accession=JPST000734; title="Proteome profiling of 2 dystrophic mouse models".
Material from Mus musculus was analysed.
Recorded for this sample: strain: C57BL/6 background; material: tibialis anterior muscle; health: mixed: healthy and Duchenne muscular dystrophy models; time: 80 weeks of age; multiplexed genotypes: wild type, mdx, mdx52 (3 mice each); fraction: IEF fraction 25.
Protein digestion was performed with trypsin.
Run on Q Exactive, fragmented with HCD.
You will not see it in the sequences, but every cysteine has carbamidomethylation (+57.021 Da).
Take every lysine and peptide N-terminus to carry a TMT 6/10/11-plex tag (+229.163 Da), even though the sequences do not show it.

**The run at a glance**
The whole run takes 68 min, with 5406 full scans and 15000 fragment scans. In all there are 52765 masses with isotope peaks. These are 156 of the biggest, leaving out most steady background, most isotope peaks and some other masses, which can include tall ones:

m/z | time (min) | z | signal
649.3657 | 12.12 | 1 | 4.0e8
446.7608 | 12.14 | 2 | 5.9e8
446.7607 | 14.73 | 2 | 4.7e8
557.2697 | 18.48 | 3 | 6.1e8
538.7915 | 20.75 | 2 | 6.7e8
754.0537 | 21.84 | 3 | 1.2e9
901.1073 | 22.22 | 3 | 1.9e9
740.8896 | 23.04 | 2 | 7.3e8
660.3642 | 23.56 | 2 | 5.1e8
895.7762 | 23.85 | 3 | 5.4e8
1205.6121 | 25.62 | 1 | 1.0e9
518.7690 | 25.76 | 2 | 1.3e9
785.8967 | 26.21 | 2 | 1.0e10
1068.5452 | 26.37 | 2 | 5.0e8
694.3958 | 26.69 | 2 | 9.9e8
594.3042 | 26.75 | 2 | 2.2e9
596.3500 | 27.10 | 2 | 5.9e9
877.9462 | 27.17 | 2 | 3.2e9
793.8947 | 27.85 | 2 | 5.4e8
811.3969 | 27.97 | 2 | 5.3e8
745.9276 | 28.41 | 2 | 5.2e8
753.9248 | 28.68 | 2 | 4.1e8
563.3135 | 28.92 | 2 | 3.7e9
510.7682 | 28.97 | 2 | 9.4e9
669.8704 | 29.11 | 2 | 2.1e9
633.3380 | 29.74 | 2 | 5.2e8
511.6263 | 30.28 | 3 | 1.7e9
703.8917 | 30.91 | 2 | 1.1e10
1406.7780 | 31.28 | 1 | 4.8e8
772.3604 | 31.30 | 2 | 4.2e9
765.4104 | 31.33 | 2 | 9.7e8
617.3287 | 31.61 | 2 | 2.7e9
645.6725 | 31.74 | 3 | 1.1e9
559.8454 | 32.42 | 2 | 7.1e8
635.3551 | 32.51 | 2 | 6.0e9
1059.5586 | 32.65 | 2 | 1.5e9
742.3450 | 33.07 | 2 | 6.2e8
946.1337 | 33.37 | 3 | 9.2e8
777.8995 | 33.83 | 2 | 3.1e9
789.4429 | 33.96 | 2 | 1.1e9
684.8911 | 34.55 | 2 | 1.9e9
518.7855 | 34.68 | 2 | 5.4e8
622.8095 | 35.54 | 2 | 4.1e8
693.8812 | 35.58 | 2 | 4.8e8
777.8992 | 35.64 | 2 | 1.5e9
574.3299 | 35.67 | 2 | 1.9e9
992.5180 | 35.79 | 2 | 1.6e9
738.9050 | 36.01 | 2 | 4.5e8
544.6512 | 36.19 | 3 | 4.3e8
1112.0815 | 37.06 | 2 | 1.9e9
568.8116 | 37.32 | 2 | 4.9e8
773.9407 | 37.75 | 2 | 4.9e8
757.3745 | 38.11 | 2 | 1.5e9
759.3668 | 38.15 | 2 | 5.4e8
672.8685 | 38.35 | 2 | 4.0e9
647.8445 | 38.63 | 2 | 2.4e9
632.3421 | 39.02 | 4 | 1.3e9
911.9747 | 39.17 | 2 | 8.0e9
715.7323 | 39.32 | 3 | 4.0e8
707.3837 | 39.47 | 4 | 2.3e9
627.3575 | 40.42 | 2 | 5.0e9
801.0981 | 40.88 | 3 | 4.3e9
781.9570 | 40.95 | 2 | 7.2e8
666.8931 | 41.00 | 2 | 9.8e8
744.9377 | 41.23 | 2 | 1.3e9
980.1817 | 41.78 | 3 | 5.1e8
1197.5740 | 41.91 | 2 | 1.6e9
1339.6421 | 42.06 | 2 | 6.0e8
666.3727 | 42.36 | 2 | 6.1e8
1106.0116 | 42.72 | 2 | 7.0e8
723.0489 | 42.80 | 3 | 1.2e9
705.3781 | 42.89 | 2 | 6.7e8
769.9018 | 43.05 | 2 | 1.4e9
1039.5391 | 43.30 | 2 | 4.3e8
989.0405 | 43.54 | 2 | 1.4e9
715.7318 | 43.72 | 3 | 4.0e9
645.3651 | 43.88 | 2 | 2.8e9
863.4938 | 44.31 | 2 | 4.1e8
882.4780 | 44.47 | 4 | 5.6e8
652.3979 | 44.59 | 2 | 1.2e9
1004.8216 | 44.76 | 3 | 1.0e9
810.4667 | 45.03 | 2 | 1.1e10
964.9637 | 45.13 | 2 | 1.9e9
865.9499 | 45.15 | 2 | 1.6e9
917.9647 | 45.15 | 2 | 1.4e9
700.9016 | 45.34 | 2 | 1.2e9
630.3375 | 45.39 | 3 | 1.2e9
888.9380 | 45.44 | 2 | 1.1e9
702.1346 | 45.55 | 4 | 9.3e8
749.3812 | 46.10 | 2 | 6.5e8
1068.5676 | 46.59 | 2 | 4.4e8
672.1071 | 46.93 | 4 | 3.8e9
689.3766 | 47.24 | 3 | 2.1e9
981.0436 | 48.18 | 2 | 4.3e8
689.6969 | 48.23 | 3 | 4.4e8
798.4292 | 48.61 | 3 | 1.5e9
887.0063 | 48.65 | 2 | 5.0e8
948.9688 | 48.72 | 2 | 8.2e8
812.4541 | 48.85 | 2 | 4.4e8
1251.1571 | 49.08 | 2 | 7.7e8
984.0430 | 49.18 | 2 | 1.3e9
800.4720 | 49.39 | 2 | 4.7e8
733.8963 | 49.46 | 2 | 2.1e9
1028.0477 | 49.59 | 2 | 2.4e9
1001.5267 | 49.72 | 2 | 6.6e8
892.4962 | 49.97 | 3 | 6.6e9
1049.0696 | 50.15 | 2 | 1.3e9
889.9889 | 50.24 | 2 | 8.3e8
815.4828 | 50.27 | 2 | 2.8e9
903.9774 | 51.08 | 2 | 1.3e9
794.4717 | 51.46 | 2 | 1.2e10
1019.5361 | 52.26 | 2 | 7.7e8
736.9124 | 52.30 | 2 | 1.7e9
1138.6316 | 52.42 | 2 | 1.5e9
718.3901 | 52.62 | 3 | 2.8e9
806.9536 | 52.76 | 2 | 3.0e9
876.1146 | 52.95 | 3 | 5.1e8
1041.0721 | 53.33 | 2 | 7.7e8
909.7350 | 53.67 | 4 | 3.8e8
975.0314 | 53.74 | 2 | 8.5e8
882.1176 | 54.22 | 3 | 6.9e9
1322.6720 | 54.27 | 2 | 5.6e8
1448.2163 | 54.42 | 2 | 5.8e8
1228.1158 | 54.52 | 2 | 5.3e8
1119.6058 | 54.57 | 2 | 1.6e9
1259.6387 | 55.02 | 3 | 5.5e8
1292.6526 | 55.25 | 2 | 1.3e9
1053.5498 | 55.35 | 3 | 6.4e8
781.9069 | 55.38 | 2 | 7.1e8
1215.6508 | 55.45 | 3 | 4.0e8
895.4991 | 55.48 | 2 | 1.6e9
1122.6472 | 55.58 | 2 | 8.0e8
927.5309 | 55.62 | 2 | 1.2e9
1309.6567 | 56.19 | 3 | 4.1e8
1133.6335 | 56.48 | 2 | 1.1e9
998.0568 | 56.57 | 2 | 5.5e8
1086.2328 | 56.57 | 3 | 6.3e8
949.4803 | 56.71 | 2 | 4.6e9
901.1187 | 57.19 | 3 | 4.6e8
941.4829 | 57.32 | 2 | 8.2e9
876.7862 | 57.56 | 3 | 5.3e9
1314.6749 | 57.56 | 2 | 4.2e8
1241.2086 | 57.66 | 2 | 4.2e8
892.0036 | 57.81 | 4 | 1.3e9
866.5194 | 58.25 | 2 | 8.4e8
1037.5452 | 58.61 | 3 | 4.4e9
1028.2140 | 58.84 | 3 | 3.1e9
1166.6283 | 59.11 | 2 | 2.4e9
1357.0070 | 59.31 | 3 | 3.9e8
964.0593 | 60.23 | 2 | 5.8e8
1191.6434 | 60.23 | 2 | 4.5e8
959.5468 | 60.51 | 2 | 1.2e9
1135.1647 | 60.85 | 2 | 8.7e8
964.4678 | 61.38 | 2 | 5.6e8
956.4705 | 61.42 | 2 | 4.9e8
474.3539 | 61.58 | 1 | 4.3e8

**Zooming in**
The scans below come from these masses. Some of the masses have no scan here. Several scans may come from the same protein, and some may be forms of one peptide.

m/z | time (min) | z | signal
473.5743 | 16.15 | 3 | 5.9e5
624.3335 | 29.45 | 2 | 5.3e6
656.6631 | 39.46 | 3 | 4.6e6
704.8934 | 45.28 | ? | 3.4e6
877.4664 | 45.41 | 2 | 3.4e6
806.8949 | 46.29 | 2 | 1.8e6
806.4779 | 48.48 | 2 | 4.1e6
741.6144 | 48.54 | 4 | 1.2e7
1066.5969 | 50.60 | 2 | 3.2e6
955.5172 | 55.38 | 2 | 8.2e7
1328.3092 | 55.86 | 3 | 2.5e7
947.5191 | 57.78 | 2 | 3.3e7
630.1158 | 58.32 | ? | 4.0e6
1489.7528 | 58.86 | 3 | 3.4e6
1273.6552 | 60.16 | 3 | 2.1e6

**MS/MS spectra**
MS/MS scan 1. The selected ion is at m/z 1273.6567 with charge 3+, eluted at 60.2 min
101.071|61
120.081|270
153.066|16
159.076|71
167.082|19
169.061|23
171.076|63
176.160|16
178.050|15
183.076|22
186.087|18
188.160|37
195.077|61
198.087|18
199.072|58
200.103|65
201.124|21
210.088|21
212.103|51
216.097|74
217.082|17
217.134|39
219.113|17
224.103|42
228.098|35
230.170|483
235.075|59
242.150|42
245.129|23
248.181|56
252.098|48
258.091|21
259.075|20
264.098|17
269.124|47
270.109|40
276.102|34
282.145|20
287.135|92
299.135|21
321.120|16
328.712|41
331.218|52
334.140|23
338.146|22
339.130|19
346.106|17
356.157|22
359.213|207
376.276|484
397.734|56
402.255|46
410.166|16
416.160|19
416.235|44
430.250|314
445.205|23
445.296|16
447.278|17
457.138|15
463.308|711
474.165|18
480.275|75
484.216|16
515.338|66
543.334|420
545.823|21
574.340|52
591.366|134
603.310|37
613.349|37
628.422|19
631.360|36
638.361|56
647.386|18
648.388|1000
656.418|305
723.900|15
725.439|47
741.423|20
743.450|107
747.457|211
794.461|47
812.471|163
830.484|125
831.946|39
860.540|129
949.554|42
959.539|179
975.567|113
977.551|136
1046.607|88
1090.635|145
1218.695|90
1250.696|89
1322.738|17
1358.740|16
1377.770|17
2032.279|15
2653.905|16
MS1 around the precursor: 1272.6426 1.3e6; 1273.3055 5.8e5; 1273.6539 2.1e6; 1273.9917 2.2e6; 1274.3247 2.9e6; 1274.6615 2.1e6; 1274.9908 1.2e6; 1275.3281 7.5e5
Sequence: EALISSFLQGTSQAVSAQM(+15.99)SESAGFADLVGQSK
Posterior probability: 99%
Lower-ranked matches: none close
From: Obscurin (Obscn, A2AAJ9)
Peak annotations: 101.071 [immonium Q] | 120.081 [immonium F] | 159.076 [int GT] | 186.087 [int QG] | 198.087 [int SQ-H2O] | 199.072 [int SE-H2O] | 200.103 [int QA] | 201.124 [int IS] | 216.097 [int SQ] | 217.082 [int SE] | 219.113 [int FA] | 230.170 [tag ion] | 235.075 [int M(+15.99)S] | 242.150 [int LQ] | 269.124 [int QGT-H2O] | 276.102 [int QM(+15.99)] | 287.135 [int QGT] | 331.218 [a1] | 334.140 [int FAD] | 359.213 [b1] | 376.276 [y1] | 402.255 [a2] | 430.250 [b2] | 445.296 [y2-H2O] | 463.308 [y2] | 515.338 [a3] | 543.334 [b3] | 574.340 [y3-NH3] | 591.366 [y3] | 628.422 [a4] | 631.360 [y4-NH3] | 648.388 [y4] | 656.418 [b4] | 725.439 [b5-H2O] | 743.450 [b5] | 747.457 [y5] | 812.471 [b6-H2O] | 830.484 [b6] | 860.540 [y6] | 949.554 [a7] | 959.539 [b7-H2O] | 975.567 [y7] | 977.551 [b7] | 1046.607 [y8] | 1090.635 [b8] | 1218.695 [b9] | 1250.696 [y10] | 1358.740 [b11-H2O]

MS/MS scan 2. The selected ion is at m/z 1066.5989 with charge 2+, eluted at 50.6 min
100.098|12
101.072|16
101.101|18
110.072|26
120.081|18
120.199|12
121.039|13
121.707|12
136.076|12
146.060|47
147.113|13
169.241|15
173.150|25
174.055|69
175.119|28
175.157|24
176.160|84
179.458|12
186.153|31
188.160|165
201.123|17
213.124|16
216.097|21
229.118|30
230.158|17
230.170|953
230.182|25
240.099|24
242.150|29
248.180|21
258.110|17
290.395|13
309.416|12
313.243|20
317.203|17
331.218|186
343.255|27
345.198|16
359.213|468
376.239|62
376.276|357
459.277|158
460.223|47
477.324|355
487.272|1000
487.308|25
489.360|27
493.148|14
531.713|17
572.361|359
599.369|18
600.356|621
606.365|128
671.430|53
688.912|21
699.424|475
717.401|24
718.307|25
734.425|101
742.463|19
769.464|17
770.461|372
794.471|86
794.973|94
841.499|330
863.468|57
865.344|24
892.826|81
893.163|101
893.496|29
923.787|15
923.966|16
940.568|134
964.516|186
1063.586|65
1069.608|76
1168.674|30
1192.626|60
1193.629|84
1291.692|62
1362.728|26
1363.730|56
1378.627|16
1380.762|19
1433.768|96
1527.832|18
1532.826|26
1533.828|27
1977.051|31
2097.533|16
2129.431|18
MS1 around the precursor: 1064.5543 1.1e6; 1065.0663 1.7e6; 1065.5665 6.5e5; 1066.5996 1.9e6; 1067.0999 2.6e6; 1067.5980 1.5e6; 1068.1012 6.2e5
Sequence: EQIVAAVEVTEQETK
Posterior probability: 99%
Lower-ranked matches: none close
From: a variant or close relative of Obscurin (Obscn, A2AAJ9)
Peak annotations: 101.072 [immonium Q] | 201.123 [int VT] | 229.118 [int VE] | 230.170 [tag ion] | 240.099 [int EQ-H2O] | 242.150 [int QI] | 258.110 [int EQ] | 331.218 [a1] | 359.213 [b1] | 376.276 [y1] | 459.277 [a2] | 477.324 [y2] | 487.272 [b2] | 572.361 [a3] | 600.356 [b3] | 606.365 [y3] | 671.430 [a4] | 699.424 [b4] | 734.425 [y4] | 742.463 [a5] | 770.461 [b5] | 841.499 [b6] | 863.468 [y5] | 940.568 [b7] | 964.516 [y6] | 1063.586 [y7] | 1069.608 [b8] | 1168.674 [b9] | 1192.626 [y8] | 1193.629 [y8 iso1] | 1291.692 [y9] | 1362.728 [y10] | 1380.762 [b11-H2O] | 1433.768 [y11] | 1532.826 [y12] | 1533.828 [y12 iso1]

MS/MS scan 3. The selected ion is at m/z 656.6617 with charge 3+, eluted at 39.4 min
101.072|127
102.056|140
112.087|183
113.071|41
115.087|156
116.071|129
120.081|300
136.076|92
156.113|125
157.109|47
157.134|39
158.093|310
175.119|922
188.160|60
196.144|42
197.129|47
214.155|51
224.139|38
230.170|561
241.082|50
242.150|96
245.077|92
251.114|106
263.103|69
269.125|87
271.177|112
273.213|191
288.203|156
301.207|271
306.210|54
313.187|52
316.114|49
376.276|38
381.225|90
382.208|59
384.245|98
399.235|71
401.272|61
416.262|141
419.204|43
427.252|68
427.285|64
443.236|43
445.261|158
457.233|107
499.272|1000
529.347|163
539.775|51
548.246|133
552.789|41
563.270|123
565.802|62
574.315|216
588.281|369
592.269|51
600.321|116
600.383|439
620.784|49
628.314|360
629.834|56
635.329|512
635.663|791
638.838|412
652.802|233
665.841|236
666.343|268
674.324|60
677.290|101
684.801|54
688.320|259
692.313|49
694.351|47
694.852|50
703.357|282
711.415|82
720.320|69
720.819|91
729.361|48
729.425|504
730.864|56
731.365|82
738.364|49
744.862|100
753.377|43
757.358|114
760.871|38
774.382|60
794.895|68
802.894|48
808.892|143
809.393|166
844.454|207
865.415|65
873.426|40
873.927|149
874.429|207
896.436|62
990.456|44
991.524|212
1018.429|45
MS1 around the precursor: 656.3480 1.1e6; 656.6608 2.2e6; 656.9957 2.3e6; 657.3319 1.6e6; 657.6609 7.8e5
Sequence: AM(+15.99)DEERFDEAIQLR
Posterior probability: 99%
Lower-ranked matches: none close
From: ATP-dependent 6-phosphofructokinase, liver type (Pfkl, P12382)
Peak annotations: 101.072 [immonium Q] | 102.056 [immonium E] | 112.087 [immonium R-NH3] | 120.081 [immonium F] | 157.109 [y1-H2O] | 158.093 [y1-NH3] | 175.119 [y1] | 230.170 [tag ion] | 271.177 [y2-NH3] | 273.213 [a1] | 288.203 [y2] | 301.207 [b1] | 313.187 [int AIQ] | 316.114 [int DEA] | 384.245 [b2-CH4SO] | 399.235 [y3-NH3] | 416.262 [y3] | 419.204 [int RFD] | 499.272 [b3-CH4SO] | 529.347 [y4] | 548.246 [int ERFD] | 563.270 [b3] | 565.802 [y9-NH3 2+] | 574.315 [y9 2+] | 600.383 [y5] | 628.314 [b4-CH4SO] | 629.834 [y10-H2O 2+] | 635.329 [p-CH4SO 3+] | 635.663 [p-CH4SO 3+ iso1] | 638.838 [y10 2+] | 684.801 [b9 2+] | 692.313 [b4] | 694.351 [y11-H2O 2+] | 694.852 [y11-NH3 2+] | 703.357 [y11 2+] | 711.415 [y6-H2O] | 720.320 [b10 2+] | 720.819 [b10 2+ iso1] | 729.425 [y6] | 757.358 [b5-CH4SO] | 760.871 [y12 2+] | 844.454 [y7] | 991.524 [y8]

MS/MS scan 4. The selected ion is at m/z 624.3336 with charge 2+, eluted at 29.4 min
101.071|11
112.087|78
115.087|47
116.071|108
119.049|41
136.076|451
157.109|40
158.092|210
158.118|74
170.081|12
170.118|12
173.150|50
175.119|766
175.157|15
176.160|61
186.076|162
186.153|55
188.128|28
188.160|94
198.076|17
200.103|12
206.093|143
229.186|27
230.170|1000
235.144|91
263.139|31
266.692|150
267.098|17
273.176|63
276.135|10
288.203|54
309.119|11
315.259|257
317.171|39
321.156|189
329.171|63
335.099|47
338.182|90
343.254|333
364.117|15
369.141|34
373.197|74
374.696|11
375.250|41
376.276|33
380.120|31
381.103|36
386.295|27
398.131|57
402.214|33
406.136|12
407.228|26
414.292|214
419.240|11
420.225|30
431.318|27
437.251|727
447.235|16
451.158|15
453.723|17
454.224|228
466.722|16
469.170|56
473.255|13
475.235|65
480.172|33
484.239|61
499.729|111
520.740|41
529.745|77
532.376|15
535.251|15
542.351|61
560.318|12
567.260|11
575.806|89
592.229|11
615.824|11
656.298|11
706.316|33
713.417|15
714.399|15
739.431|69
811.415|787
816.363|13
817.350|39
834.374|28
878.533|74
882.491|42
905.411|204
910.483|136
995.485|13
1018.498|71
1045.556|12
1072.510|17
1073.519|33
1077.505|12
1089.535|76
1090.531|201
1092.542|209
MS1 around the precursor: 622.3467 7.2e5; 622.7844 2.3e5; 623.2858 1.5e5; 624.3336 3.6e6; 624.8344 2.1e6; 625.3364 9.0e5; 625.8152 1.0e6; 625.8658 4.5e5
Sequence: LAQDGD(-18.01)VYR
Posterior probability: 60%
Lower-ranked matches: LAQD(-18.01)GDVYR, probability 30%
From: Obscurin (Obscn, A2AAJ9)
Peak annotations for the leading candidate: 101.071 [immonium Q] | 112.087 [immonium R-NH3] | 136.076 [immonium Y] | 157.109 [y1-H2O] | 158.092 [y1-NH3] | 175.119 [y1] | 200.103 [int AQ] | 230.170 [tag ion] | 235.144 [int VY-CO] | 263.139 [int VY] | 315.259 [a1] | 321.156 [y2-NH3] | 338.182 [y2] | 343.254 [b1] | 369.141 [int DGD(-18.01)V] | 386.295 [a2] | 398.131 [int QDGD(-18.01)] | 414.292 [b2] | 419.240 [y3-H2O] | 420.225 [y3-NH3] | 437.251 [y3] | 542.351 [b3] | 615.824 [p-NH3 2+] | 706.316 [y6] | 714.399 [b5] | 811.415 [b6] | 816.363 [y7-H2O] | 817.350 [y7-NH3] | 834.374 [y7] | 882.491 [a7] | 905.411 [y8] | 910.483 [b7]

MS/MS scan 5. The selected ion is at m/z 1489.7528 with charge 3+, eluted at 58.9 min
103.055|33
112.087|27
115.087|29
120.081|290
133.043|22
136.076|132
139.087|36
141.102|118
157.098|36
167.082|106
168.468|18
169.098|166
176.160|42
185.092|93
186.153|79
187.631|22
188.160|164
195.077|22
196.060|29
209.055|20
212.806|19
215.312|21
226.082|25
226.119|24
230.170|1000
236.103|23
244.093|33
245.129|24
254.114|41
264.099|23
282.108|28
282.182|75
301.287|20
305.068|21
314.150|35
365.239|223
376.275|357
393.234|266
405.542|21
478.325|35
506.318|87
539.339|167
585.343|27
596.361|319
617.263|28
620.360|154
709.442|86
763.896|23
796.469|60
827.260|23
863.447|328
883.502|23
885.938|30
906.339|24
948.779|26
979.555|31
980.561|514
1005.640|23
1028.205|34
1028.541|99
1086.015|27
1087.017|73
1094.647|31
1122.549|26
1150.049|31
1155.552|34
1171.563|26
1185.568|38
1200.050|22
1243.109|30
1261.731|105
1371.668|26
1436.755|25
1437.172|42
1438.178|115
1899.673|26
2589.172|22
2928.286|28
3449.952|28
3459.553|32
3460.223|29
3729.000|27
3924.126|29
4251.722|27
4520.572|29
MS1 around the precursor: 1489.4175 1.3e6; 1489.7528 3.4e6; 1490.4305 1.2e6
Sequence: YLNQDYETLRNECLEAGALFQDPSFPALPSSLGYK picked at isotope +2
Posterior probability: 98%
Lower-ranked matches: none close
From: Calpain-2 catalytic subunit (Capn2, O08529)
Peak annotations: 112.087 [immonium R-NH3] | 120.081 [immonium F] | 133.043 [immonium C(cam)] | 136.076 [immonium Y] | 141.102 [int PA-CO] | 157.098 [int PS-CO] | 167.082 [int PS-H2O] | 169.098 [int PA] | 185.092 [int PS] | 230.170 [tag ion] | 244.093 [int QD] | 245.129 [int FP] | 282.182 [int PAL] | 365.239 [a1] | 376.275 [y1] | 393.234 [b1] | 478.325 [a2] | 506.318 [b2] | 539.339 [y2] | 596.361 [y3] | 620.360 [b3] | 709.442 [y4] | 796.469 [y5] | 863.447 [b5] | 883.502 [y6] | 980.561 [y7] | 1086.015 [b15 2+] | 1150.049 [b17 2+] | 1155.552 [b7] | 1185.568 [b18 2+] | 1261.731 [y10] | 1437.172 [b22 2+]

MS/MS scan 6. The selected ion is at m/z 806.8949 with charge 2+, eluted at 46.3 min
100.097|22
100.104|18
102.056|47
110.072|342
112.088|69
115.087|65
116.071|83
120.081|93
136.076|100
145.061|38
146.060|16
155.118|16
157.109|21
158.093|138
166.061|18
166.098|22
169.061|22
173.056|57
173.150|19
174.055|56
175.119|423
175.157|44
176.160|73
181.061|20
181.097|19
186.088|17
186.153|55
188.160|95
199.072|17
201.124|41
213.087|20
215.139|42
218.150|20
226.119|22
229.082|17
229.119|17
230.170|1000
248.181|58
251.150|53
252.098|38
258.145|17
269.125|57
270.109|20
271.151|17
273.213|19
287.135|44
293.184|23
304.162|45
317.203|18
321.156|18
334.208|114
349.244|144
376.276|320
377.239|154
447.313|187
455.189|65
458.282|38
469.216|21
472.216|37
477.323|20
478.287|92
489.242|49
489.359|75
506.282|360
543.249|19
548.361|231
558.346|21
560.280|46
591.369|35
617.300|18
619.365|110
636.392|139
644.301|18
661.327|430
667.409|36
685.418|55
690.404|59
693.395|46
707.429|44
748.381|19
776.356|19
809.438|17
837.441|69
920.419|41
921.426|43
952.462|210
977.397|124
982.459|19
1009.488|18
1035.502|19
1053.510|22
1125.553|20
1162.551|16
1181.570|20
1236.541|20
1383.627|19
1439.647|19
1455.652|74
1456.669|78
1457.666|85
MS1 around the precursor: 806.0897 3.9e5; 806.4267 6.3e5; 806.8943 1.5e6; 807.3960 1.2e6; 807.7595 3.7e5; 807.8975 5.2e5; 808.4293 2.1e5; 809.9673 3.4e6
Sequence: FEIW(+31.99)DTAGQER
Posterior probability: 90%
Lower-ranked matches: none close
From: Ras-related protein Rab-5C (Rab5c, P35278) (or a close relative)
Peak annotations: 102.056 [immonium E] | 112.088 [immonium R-NH3] | 120.081 [immonium F] | 157.109 [y1-H2O] | 158.093 [y1-NH3] | 175.119 [y1] | 230.170 [tag ion] | 287.135 [y2-NH3] | 304.162 [y2] | 349.244 [a1] | 377.239 [b1] | 472.216 [y4-NH3] | 478.287 [a2] | 489.242 [y4] | 506.282 [b2] | 543.249 [y5-NH3] | 560.280 [y5] | 591.369 [a3] | 619.365 [b3] | 644.301 [y6-NH3] | 661.327 [y6] | 776.356 [y7] | 809.438 [a4] | 837.441 [b4] | 952.462 [b5] | 977.397 [y8-NH3] | 1035.502 [b6-H2O] | 1053.510 [b6] | 1181.570 [b8] | 1236.541 [y10]

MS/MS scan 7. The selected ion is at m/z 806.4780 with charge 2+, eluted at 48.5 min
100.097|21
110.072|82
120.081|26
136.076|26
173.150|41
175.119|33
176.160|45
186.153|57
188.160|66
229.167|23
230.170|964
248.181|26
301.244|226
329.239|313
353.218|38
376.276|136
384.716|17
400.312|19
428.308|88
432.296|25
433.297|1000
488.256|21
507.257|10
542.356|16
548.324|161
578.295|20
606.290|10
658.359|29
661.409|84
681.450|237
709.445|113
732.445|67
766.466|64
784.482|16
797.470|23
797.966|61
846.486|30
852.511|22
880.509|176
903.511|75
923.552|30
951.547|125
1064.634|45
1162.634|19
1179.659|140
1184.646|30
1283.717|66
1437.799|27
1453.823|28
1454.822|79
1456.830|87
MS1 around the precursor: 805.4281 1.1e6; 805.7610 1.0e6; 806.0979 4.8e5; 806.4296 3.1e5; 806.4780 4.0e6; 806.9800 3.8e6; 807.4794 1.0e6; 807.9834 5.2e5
Sequence: VVD(-18.01)ALGNAIDGK
Posterior probability: 85%
Lower-ranked matches: something unlisted, probability 15%
From: ATP synthase F(1) complex subunit alpha, mitochondrial (Atp5f1a, Q03265)
Peak annotations: 230.170 [tag ion] | 301.244 [a1] | 329.239 [b1] | 376.276 [y1] | 400.312 [a2] | 428.308 [b2] | 433.297 [y2] | 548.324 [y3] | 661.409 [y4] | 681.450 [a5] | 709.445 [b5] | 732.445 [y5] | 766.466 [b6] | 797.470 [p-H2O 2+] | 797.966 [p-NH3 2+] | 846.486 [y6] | 852.511 [a7] | 880.509 [b7] | 903.511 [y7] | 923.552 [a8] | 951.547 [b8] | 1064.634 [b9] | 1162.634 [b10-NH3] | 1179.659 [b10] | 1184.646 [y10] | 1283.717 [y11]

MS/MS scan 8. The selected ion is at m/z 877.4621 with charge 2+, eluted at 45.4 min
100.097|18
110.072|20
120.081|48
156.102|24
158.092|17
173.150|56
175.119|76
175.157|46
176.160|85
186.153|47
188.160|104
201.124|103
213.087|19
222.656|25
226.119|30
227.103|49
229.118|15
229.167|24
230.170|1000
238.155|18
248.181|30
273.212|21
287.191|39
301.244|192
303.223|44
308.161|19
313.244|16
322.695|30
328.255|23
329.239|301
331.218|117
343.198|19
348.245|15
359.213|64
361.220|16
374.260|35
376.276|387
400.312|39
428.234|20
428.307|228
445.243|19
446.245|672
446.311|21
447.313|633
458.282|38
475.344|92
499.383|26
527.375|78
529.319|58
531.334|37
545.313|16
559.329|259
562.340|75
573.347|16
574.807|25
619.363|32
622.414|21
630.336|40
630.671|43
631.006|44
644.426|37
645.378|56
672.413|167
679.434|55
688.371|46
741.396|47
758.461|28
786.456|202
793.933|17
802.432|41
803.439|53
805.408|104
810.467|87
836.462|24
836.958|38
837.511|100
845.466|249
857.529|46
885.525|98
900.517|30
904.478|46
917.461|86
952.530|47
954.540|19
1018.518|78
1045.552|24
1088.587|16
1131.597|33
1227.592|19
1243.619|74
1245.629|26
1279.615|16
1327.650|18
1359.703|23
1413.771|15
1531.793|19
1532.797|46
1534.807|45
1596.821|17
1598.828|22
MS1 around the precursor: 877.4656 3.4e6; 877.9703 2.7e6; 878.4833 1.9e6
Sequence: TDLLNVCM(+15.99)DAK
Posterior probability: 99%
Lower-ranked matches: none close
From: Folate receptor beta (Folr2, Q05685)
Peak annotations: 230.170 [tag ion] | 303.223 [a1] | 331.218 [b1] | 376.276 [y1] | 428.234 [b2-H2O] | 446.245 [b2] | 447.313 [y2] | 531.334 [a3] | 545.313 [y3-NH3] | 559.329 [b3] | 562.340 [y3] | 645.378 [y4-CH4SO] | 672.413 [b4] | 758.461 [a5] | 786.456 [b5] | 805.408 [y5-CH4SO] | 845.466 [p-CH4SO 2+] | 857.529 [a6] | 885.525 [b6] | 904.478 [y6-CH4SO] | 1018.518 [y7-CH4SO] | 1045.552 [b7] | 1131.597 [y8-CH4SO] | 1243.619 [b9-CH4SO]

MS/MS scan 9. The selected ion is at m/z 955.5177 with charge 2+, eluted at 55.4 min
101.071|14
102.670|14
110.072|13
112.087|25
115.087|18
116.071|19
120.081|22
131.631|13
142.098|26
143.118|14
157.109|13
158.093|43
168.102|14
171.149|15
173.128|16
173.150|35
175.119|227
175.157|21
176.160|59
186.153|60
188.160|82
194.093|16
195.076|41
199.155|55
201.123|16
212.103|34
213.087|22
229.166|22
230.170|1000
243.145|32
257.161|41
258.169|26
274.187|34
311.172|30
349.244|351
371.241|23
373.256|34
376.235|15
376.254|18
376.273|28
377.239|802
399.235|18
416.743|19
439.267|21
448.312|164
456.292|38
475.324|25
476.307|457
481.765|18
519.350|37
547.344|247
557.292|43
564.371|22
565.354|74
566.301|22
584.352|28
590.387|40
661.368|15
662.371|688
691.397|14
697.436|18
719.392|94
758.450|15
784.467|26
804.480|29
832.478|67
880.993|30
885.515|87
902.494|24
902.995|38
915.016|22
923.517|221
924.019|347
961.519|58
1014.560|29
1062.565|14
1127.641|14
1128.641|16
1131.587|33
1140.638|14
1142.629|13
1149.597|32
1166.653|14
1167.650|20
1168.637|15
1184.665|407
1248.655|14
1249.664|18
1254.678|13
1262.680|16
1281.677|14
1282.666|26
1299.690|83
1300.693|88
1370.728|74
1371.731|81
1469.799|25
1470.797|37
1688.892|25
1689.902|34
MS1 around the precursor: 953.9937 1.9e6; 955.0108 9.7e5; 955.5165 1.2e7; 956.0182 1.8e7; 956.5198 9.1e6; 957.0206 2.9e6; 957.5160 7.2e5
Sequence: FVAN(+0.98)GIETSIQM(+15.99)VVR
Posterior probability: 99%
Lower-ranked matches: none close
From: Obscurin (Obscn, A2AAJ9)
Peak annotations: 101.071 [immonium Q] | 112.087 [immonium R-NH3] | 120.081 [immonium F] | 157.109 [y1-H2O] | 158.093 [y1-NH3] | 173.128 [int SI-CO] | 175.119 [y1] | 201.123 [int SI] | 230.170 [tag ion] | 257.161 [y2-NH3] | 274.187 [y2] | 349.244 [a1] | 373.256 [y3] | 377.239 [b1] | 448.312 [a2] | 456.292 [y4-CH4SO] | 476.307 [b2] | 519.350 [a3] | 547.344 [b3] | 584.352 [y5-CH4SO] | 662.371 [b4] | 691.397 [a5] | 697.436 [y6-CH4SO] | 719.392 [b5] | 784.467 [y7-CH4SO] | 804.480 [a6] | 832.478 [b6] | 885.515 [y8-CH4SO] | 923.517 [p-CH4SO 2+] | 924.019 [p-CH4SO 2+ iso1] | 961.519 [b7] | 1014.560 [y9-CH4SO] | 1062.565 [b8] | 1127.641 [y10-CH4SO] | 1128.641 [y10-CH4SO iso1] | 1131.587 [b9-H2O] | 1149.597 [b9] | 1184.665 [y11-CH4SO] | 1248.655 [y11] | 1249.664 [y11 iso1] | 1262.680 [b10] | 1299.690 [y12-CH4SO] | 1300.693 [y12-CH4SO iso1] | 1370.728 [y13-CH4SO] | 1371.731 [y13-CH4SO iso1] | 1469.799 [y14-CH4SO] | 1470.797 [y14-CH4SO iso1]

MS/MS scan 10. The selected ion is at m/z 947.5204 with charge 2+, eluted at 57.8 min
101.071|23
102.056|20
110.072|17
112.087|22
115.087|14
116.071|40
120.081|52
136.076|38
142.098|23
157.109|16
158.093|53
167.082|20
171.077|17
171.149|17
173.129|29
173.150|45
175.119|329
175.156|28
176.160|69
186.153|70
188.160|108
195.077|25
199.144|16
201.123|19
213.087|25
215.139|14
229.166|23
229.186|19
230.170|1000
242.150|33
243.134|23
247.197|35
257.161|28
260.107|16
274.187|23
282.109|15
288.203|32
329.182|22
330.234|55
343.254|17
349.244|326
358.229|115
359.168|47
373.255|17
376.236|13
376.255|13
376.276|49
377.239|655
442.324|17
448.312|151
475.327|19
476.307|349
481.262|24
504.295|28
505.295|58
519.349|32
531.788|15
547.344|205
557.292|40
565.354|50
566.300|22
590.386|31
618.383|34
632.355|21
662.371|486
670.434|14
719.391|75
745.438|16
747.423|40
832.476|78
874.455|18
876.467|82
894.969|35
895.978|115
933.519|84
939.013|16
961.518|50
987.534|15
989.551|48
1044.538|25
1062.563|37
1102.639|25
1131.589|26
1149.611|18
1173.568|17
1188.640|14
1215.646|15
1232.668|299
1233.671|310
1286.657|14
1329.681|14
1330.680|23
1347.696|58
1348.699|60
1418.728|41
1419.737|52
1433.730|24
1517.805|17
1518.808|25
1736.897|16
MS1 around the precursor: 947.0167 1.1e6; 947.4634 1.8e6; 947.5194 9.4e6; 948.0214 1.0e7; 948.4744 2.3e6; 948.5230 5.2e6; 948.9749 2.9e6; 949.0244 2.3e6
Relative to scan 9, the neutral mass is about 15.99 Da lighter. Shared peaks include scan 9's b4, b5, b6, b7, b8, y1, y2 and y3. Moved by the same mass: that scan's y11 to 1232.668.
Sequence: FVAN(+0.98)GIETSIQMVVR
Posterior probability: 99%
Lower-ranked matches: none close
From: Obscurin (Obscn, A2AAJ9)
Peak annotations: 101.071 [immonium Q] | 102.056 [immonium E] | 112.087 [immonium R-NH3] | 120.081 [immonium F] | 157.109 [y1-H2O] | 158.093 [y1-NH3] | 171.149 [int VV-CO] | 173.129 [int SI-CO] | 175.119 [y1] | 199.144 [int VV] | 201.123 [int SI] | 215.139 [int IE-CO] | 230.170 [tag ion] | 242.150 [int IQ] | 243.134 [int IE] | 257.161 [y2-NH3] | 260.107 [int QM] | 274.187 [y2] | 329.182 [int SIQ] | 349.244 [a1] | 373.255 [y3] | 377.239 [b1] | 448.312 [a2] | 476.307 [b2] | 504.295 [y4] | 519.349 [a3] | 531.788 [y9 2+] | 547.344 [b3] | 632.355 [y5] | 662.371 [b4] | 719.391 [b5] | 745.438 [y6] | 832.476 [b6] | 933.519 [y8] | 939.013 [p-NH3 2+] | 961.518 [b7] | 1062.563 [b8] | 1131.589 [b9-H2O] | 1215.646 [y11-NH3] | 1232.668 [y11] | 1233.671 [y11 iso1] | 1329.681 [y12-H2O] | 1330.680 [y12-H2O iso1] | 1347.696 [y12] | 1348.699 [y12 iso1] | 1418.728 [y13] | 1419.737 [y13 iso1] | 1517.805 [y14] | 1518.808 [y14 iso1]

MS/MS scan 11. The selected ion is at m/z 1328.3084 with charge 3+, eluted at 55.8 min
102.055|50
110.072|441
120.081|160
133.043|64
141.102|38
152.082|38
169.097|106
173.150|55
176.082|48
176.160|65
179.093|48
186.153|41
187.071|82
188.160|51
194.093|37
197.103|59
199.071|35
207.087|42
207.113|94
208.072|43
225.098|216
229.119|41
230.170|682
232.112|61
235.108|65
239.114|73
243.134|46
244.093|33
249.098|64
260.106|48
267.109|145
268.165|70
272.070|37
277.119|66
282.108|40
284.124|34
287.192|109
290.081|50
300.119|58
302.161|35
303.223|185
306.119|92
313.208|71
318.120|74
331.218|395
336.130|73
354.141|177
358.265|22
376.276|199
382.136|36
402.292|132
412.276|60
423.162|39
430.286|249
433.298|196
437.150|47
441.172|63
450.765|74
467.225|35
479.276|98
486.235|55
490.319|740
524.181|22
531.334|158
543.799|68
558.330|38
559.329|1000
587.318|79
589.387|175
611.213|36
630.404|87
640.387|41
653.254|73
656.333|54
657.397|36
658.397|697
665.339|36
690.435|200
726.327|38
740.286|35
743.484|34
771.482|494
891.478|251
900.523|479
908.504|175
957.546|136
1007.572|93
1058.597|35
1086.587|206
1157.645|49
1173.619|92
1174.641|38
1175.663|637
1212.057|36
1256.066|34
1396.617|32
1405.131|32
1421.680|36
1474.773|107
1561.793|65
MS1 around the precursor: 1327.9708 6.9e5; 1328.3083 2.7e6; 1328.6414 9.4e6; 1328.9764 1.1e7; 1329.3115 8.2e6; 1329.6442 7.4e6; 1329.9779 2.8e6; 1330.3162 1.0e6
Sequence: TVEVLEGESCSFECVLSHESPSDPAVW(+31.99)TVGGK
Posterior probability: 90%
Lower-ranked matches: none close
From: Obscurin (Obscn, A2AAJ9)
Peak annotations: 102.055 [immonium E] | 110.072 [immonium H] | 120.081 [immonium F] | 133.043 [immonium C(cam)] | 141.102 [int PA-CO] | 169.097 [int PA] | 187.071 [int EG] | 197.103 [int SH-CO] | 207.087 [int SH-H2O] | 207.113 [int SF-CO] | 225.098 [int SH] | 229.119 [int VE] | 230.170 [tag ion] | 232.112 [int CV-CO] | 235.108 [int SF] | 239.114 [int HE-CO] | 243.134 [int LE] | 249.098 [int HE-H2O] | 260.106 [int CV] | 267.109 [int HE] | 268.165 [int PAV] | 272.070 [int EC-H2O] | 277.119 [int FE] | 282.108 [int PSD-H2O] | 284.124 [int DPA] | 290.081 [int EC] | 300.119 [int PSD] | 303.223 [a1] | 331.218 [b1] | 336.130 [int SHE-H2O] | 354.141 [int SHE] | 358.265 [y1-H2O] | 376.276 [y1] | 402.292 [a2] | 412.276 [b2-H2O] | 430.286 [b2] | 433.298 [y2] | 437.150 [int FEC] | 441.172 [int SHES] | 467.225 [int LSHE] | 486.235 [int PAVW(+31.99)] | 490.319 [y3] | 524.181 [int CSFE] | 531.334 [a3] | 559.329 [b3] | 589.387 [y4] | 630.404 [a4] | 640.387 [b4-H2O] | 658.397 [b4] | 690.435 [y5] | 743.484 [a5] | 771.482 [b5] | 891.478 [y6-NH3] | 900.523 [b6] | 908.504 [y6] | 957.546 [b7] | 1007.572 [y7] | 1058.597 [a8] | 1086.587 [b8] | 1157.645 [y9-H2O] | 1173.619 [b9] | 1175.663 [y9] | 1474.773 [y12] | 1561.793 [y13]

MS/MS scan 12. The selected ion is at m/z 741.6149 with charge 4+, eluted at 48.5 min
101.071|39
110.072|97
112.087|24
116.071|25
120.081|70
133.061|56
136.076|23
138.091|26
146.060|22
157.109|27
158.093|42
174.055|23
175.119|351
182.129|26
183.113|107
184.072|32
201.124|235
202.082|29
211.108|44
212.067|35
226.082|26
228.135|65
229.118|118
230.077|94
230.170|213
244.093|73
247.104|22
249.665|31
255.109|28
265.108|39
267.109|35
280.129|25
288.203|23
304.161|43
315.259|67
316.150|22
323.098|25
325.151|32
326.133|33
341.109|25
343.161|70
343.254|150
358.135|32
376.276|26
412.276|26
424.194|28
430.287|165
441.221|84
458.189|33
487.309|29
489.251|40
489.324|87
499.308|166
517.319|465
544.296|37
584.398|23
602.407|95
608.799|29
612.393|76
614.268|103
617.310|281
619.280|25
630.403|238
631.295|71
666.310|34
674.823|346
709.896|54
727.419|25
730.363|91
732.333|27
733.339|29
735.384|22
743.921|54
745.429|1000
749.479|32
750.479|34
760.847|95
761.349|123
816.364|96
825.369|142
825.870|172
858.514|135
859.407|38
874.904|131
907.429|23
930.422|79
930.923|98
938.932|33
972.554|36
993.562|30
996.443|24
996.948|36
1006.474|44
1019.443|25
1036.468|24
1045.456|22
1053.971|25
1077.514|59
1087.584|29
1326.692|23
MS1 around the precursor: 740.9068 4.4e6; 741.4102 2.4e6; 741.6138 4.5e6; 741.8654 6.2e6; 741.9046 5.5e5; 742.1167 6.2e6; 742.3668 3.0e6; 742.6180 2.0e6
Sequence: LSSIDLNDQVEGDDRAFEVW(+3.99)HER
Posterior probability: 90%
Lower-ranked matches: none close
From: Obscurin (Obscn, A2AAJ9)
Peak annotations: 101.071 [immonium Q] | 110.072 [immonium H] | 112.087 [immonium R-NH3] | 120.081 [immonium F] | 157.109 [y1-H2O] | 158.093 [y1-NH3] | 175.119 [y1] | 183.113 [int SI-H2O] | 201.124 [int SI] | 202.082 [int ND-CO] | 228.135 [int LN] | 229.118 [int ID] | 230.077 [int ND] | 230.170 [tag ion] | 244.093 [int DQ] | 267.109 [int HE] | 304.161 [y2] | 315.259 [a1] | 316.150 [y4 2+] | 343.161 [int DLN] | 343.254 [b1] | 358.135 [int NDQ] | 412.276 [b2-H2O] | 424.194 [y3-NH3] | 430.287 [b2] | 441.221 [y3] | 458.189 [int DLND] | 489.324 [a3] | 499.308 [b3-H2O] | 517.319 [b3] | 602.407 [a4] | 608.799 [y9-NH3 2+] | 612.393 [b4-H2O] | 614.268 [y4-NH3] | 617.310 [y9 2+] | 630.403 [b4] | 631.295 [y4] | 666.310 [y10-NH3 2+] | 674.823 [y10 2+] | 727.419 [b5-H2O] | 730.363 [y5] | 732.333 [y11 2+] | 745.429 [b5] | 760.847 [y12 2+] | 761.349 [y12 2+ iso1] | 825.369 [y13 2+] | 825.870 [y13 2+ iso1] | 858.514 [b6] | 859.407 [y6] | 874.904 [y14 2+] | 930.422 [y15-NH3 2+] | 930.923 [y15-NH3 2+ iso1] | 938.932 [y15 2+] | 972.554 [b7] | 996.443 [y16 2+] | 996.948 [y16 2+ iso1] | 1006.474 [y7] | 1077.514 [y8] | 1087.584 [b8]

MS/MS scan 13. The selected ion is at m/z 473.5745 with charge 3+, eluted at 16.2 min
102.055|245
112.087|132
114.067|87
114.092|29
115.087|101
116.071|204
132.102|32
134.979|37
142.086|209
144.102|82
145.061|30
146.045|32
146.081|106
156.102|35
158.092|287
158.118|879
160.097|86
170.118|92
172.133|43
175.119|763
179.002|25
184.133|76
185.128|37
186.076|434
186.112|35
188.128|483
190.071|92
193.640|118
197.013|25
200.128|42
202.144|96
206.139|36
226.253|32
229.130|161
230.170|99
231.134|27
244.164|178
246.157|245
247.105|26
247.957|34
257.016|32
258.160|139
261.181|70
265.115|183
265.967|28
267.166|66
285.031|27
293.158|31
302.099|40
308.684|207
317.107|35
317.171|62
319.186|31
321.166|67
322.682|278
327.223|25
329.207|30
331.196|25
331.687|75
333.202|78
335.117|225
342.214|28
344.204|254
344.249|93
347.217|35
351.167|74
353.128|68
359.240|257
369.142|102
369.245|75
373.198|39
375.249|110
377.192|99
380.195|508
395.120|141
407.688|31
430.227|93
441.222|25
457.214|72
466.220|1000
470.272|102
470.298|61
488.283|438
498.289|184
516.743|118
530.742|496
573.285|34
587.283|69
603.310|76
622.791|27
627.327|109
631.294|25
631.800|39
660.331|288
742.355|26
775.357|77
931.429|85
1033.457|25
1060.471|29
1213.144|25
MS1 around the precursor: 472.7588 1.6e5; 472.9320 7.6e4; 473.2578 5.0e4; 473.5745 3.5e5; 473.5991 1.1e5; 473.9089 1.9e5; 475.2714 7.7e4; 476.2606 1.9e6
Sequence: REEDGDELAR
Posterior probability: 99%
Lower-ranked matches: none close
From: Oxygen-dependent coproporphyrinogen-III oxidase, mitochondrial (Cpox, P36552)
Peak annotations: 102.055 [immonium E] | 112.087 [immonium R-NH3] | 158.092 [y1-NH3] | 175.119 [y1] | 185.128 [int LA] | 193.640 [b1 2+] | 229.130 [y2-NH3] | 230.170 [tag ion] | 246.157 [y2] | 258.160 [b2 2+] | 302.099 [int EDG] | 322.682 [b3 2+] | 342.214 [y3-NH3] | 359.240 [y3] | 380.195 [b4 2+] | 457.214 [b6-H2O 2+] | 466.220 [b6 2+] | 470.272 [y4-H2O] | 488.283 [y4] | 498.289 [b2-NH3] | 530.742 [b7 2+] | 587.283 [b8 2+] | 603.310 [y5] | 627.327 [b3-NH3] | 660.331 [y6] | 742.355 [b4-NH3] | 775.357 [y7] | 931.429 [b6] | 1060.471 [b7]

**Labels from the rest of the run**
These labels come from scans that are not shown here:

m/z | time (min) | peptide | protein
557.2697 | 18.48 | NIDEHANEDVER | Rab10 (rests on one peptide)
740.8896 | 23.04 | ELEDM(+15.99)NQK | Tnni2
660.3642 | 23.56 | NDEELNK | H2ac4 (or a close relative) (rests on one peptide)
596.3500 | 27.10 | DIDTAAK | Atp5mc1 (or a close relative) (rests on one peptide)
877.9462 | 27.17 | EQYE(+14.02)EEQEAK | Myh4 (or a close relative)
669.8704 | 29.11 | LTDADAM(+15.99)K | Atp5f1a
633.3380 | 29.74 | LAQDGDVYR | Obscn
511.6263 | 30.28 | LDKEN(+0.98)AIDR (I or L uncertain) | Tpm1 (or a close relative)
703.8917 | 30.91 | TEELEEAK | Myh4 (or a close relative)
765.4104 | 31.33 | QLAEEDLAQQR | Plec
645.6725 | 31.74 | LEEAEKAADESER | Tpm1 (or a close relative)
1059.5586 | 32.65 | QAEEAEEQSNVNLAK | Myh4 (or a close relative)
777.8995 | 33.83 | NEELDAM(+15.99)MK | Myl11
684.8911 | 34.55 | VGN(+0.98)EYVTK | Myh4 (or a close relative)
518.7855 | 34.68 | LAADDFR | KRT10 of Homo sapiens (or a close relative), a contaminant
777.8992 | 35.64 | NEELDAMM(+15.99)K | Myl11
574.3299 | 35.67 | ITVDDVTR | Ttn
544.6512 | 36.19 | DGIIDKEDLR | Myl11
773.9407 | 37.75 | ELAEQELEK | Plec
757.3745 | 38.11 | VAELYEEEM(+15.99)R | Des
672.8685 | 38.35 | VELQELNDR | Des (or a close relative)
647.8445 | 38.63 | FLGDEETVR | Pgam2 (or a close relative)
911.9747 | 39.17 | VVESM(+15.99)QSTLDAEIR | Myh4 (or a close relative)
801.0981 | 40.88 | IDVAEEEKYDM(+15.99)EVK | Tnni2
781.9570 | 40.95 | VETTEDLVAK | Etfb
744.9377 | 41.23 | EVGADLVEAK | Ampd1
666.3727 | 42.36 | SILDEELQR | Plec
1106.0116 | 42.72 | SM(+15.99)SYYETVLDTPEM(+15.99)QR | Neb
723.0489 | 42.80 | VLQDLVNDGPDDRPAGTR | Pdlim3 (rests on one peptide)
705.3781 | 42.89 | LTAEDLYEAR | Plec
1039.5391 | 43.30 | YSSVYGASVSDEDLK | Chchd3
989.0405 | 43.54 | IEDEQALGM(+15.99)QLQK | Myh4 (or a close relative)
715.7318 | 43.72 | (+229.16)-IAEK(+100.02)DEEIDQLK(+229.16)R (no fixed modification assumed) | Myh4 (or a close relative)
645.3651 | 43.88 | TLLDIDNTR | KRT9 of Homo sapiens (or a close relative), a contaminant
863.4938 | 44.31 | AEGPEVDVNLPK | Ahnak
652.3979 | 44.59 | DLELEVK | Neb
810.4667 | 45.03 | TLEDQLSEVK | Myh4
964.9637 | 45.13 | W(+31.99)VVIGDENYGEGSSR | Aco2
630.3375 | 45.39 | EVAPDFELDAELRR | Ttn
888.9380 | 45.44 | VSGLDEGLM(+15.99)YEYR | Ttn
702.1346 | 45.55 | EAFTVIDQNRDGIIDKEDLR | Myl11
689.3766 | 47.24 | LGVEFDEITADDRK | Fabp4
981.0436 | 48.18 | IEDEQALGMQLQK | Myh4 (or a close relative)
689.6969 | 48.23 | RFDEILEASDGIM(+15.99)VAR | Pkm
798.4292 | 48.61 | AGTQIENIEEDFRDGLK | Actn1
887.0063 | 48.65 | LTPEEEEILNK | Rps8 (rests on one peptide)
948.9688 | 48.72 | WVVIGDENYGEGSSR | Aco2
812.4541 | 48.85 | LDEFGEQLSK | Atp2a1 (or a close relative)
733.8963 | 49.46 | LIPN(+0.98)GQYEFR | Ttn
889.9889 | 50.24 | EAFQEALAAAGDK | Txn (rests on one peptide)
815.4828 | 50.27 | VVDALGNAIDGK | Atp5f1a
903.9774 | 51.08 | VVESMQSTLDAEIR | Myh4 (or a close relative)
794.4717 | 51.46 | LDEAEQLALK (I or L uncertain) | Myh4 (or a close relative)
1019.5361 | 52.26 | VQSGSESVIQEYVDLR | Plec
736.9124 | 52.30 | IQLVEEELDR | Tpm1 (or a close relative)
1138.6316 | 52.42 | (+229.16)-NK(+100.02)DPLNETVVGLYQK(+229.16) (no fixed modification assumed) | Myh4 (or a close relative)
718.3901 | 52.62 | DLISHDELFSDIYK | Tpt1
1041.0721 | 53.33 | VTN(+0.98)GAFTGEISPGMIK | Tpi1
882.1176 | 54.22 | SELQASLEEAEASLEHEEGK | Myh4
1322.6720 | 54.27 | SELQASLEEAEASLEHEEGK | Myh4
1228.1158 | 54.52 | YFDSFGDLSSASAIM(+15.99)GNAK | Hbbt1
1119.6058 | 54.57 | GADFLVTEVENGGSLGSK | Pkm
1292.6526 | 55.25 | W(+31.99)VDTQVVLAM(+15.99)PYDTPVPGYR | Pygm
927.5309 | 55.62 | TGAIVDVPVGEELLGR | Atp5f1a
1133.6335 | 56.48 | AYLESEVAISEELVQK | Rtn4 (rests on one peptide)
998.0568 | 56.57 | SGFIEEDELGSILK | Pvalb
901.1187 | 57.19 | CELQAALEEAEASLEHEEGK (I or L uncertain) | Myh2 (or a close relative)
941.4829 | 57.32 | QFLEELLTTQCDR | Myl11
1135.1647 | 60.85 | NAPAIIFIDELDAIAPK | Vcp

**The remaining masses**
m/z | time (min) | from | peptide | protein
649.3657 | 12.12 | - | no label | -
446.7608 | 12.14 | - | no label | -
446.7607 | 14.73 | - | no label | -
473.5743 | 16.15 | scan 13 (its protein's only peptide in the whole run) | REEDGDELAR | Cpox (rests on one peptide)
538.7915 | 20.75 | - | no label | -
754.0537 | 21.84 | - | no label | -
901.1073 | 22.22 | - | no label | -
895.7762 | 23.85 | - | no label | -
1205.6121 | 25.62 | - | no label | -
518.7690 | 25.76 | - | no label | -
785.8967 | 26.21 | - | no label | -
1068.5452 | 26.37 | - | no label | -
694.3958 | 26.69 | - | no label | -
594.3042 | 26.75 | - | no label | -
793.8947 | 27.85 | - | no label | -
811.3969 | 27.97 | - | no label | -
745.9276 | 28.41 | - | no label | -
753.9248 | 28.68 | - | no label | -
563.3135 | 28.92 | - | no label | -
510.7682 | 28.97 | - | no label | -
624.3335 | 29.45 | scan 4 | LAQDGD(-18.01)VYR (site uncertain) | Obscn
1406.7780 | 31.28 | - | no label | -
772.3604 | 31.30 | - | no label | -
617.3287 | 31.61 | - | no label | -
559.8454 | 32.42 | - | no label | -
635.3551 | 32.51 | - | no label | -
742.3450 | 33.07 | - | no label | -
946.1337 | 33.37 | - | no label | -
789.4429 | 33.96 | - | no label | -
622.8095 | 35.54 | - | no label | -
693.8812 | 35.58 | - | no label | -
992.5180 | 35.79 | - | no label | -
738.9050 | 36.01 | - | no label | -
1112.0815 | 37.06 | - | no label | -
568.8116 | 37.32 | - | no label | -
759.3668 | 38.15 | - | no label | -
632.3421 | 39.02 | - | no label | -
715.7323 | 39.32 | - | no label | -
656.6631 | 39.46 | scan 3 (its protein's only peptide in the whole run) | AM(+15.99)DEERFDEAIQLR | Pfkl (rests on one peptide)
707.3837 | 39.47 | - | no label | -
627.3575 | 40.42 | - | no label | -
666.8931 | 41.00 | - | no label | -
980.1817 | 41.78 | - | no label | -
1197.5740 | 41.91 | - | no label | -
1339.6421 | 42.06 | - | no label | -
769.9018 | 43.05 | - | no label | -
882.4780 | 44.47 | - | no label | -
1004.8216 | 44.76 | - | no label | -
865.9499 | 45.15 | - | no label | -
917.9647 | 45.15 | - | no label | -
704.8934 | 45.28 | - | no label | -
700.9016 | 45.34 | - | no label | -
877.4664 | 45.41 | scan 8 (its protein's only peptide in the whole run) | TDLLNVCM(+15.99)DAK | Folr2 (rests on one peptide)
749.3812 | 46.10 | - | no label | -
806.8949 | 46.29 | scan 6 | FEIW(+31.99)DTAGQER | Rab5c (or a close relative)
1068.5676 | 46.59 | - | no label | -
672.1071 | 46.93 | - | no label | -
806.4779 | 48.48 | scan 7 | VVD(-18.01)ALGNAIDGK | Atp5f1a
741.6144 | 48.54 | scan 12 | LSSIDLNDQVEGDDRAFEVW(+3.99)HER | Obscn
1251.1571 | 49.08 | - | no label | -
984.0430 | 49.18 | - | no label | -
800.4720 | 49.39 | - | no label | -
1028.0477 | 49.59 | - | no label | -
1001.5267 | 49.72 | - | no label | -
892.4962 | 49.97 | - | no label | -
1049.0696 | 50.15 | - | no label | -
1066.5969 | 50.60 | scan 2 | EQIVAAVEVTEQETK | a variant or close relative of Obscn
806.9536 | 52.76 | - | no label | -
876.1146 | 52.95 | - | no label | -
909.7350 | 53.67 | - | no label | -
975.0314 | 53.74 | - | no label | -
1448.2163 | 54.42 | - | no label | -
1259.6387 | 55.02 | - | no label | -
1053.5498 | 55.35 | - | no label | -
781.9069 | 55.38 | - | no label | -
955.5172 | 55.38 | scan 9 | FVAN(+0.98)GIETSIQM(+15.99)VVR | Obscn
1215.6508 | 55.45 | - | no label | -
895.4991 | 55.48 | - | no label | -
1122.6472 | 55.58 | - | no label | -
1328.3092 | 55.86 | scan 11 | TVEVLEGESCSFECVLSHESPSDPAVW(+31.99)TVGGK | Obscn
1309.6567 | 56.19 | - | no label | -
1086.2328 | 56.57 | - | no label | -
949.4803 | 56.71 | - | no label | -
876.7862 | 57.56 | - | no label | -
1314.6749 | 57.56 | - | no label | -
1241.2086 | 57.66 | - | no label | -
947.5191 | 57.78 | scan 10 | FVAN(+0.98)GIETSIQMVVR | Obscn
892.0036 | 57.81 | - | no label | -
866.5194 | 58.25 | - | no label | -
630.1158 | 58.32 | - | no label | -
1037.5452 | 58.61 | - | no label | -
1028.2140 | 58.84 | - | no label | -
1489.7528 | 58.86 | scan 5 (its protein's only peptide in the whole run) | YLNQDYETLRNECLEAGALFQDPSFPALPSSLGYK picked at isotope +2 | Capn2 (rests on one peptide)
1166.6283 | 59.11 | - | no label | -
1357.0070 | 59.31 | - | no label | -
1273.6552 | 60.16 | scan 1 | EALISSFLQGTSQAVSAQM(+15.99)SESAGFADLVGQSK | Obscn
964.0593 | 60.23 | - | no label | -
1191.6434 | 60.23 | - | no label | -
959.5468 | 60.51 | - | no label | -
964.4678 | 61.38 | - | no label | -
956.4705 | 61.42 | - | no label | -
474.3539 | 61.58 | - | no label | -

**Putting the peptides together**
- Scans 1, 2, 4, 9, 10, 11 and 12: 6 peptides of Obscurin (Obscn, A2AAJ9) or of its close relatives.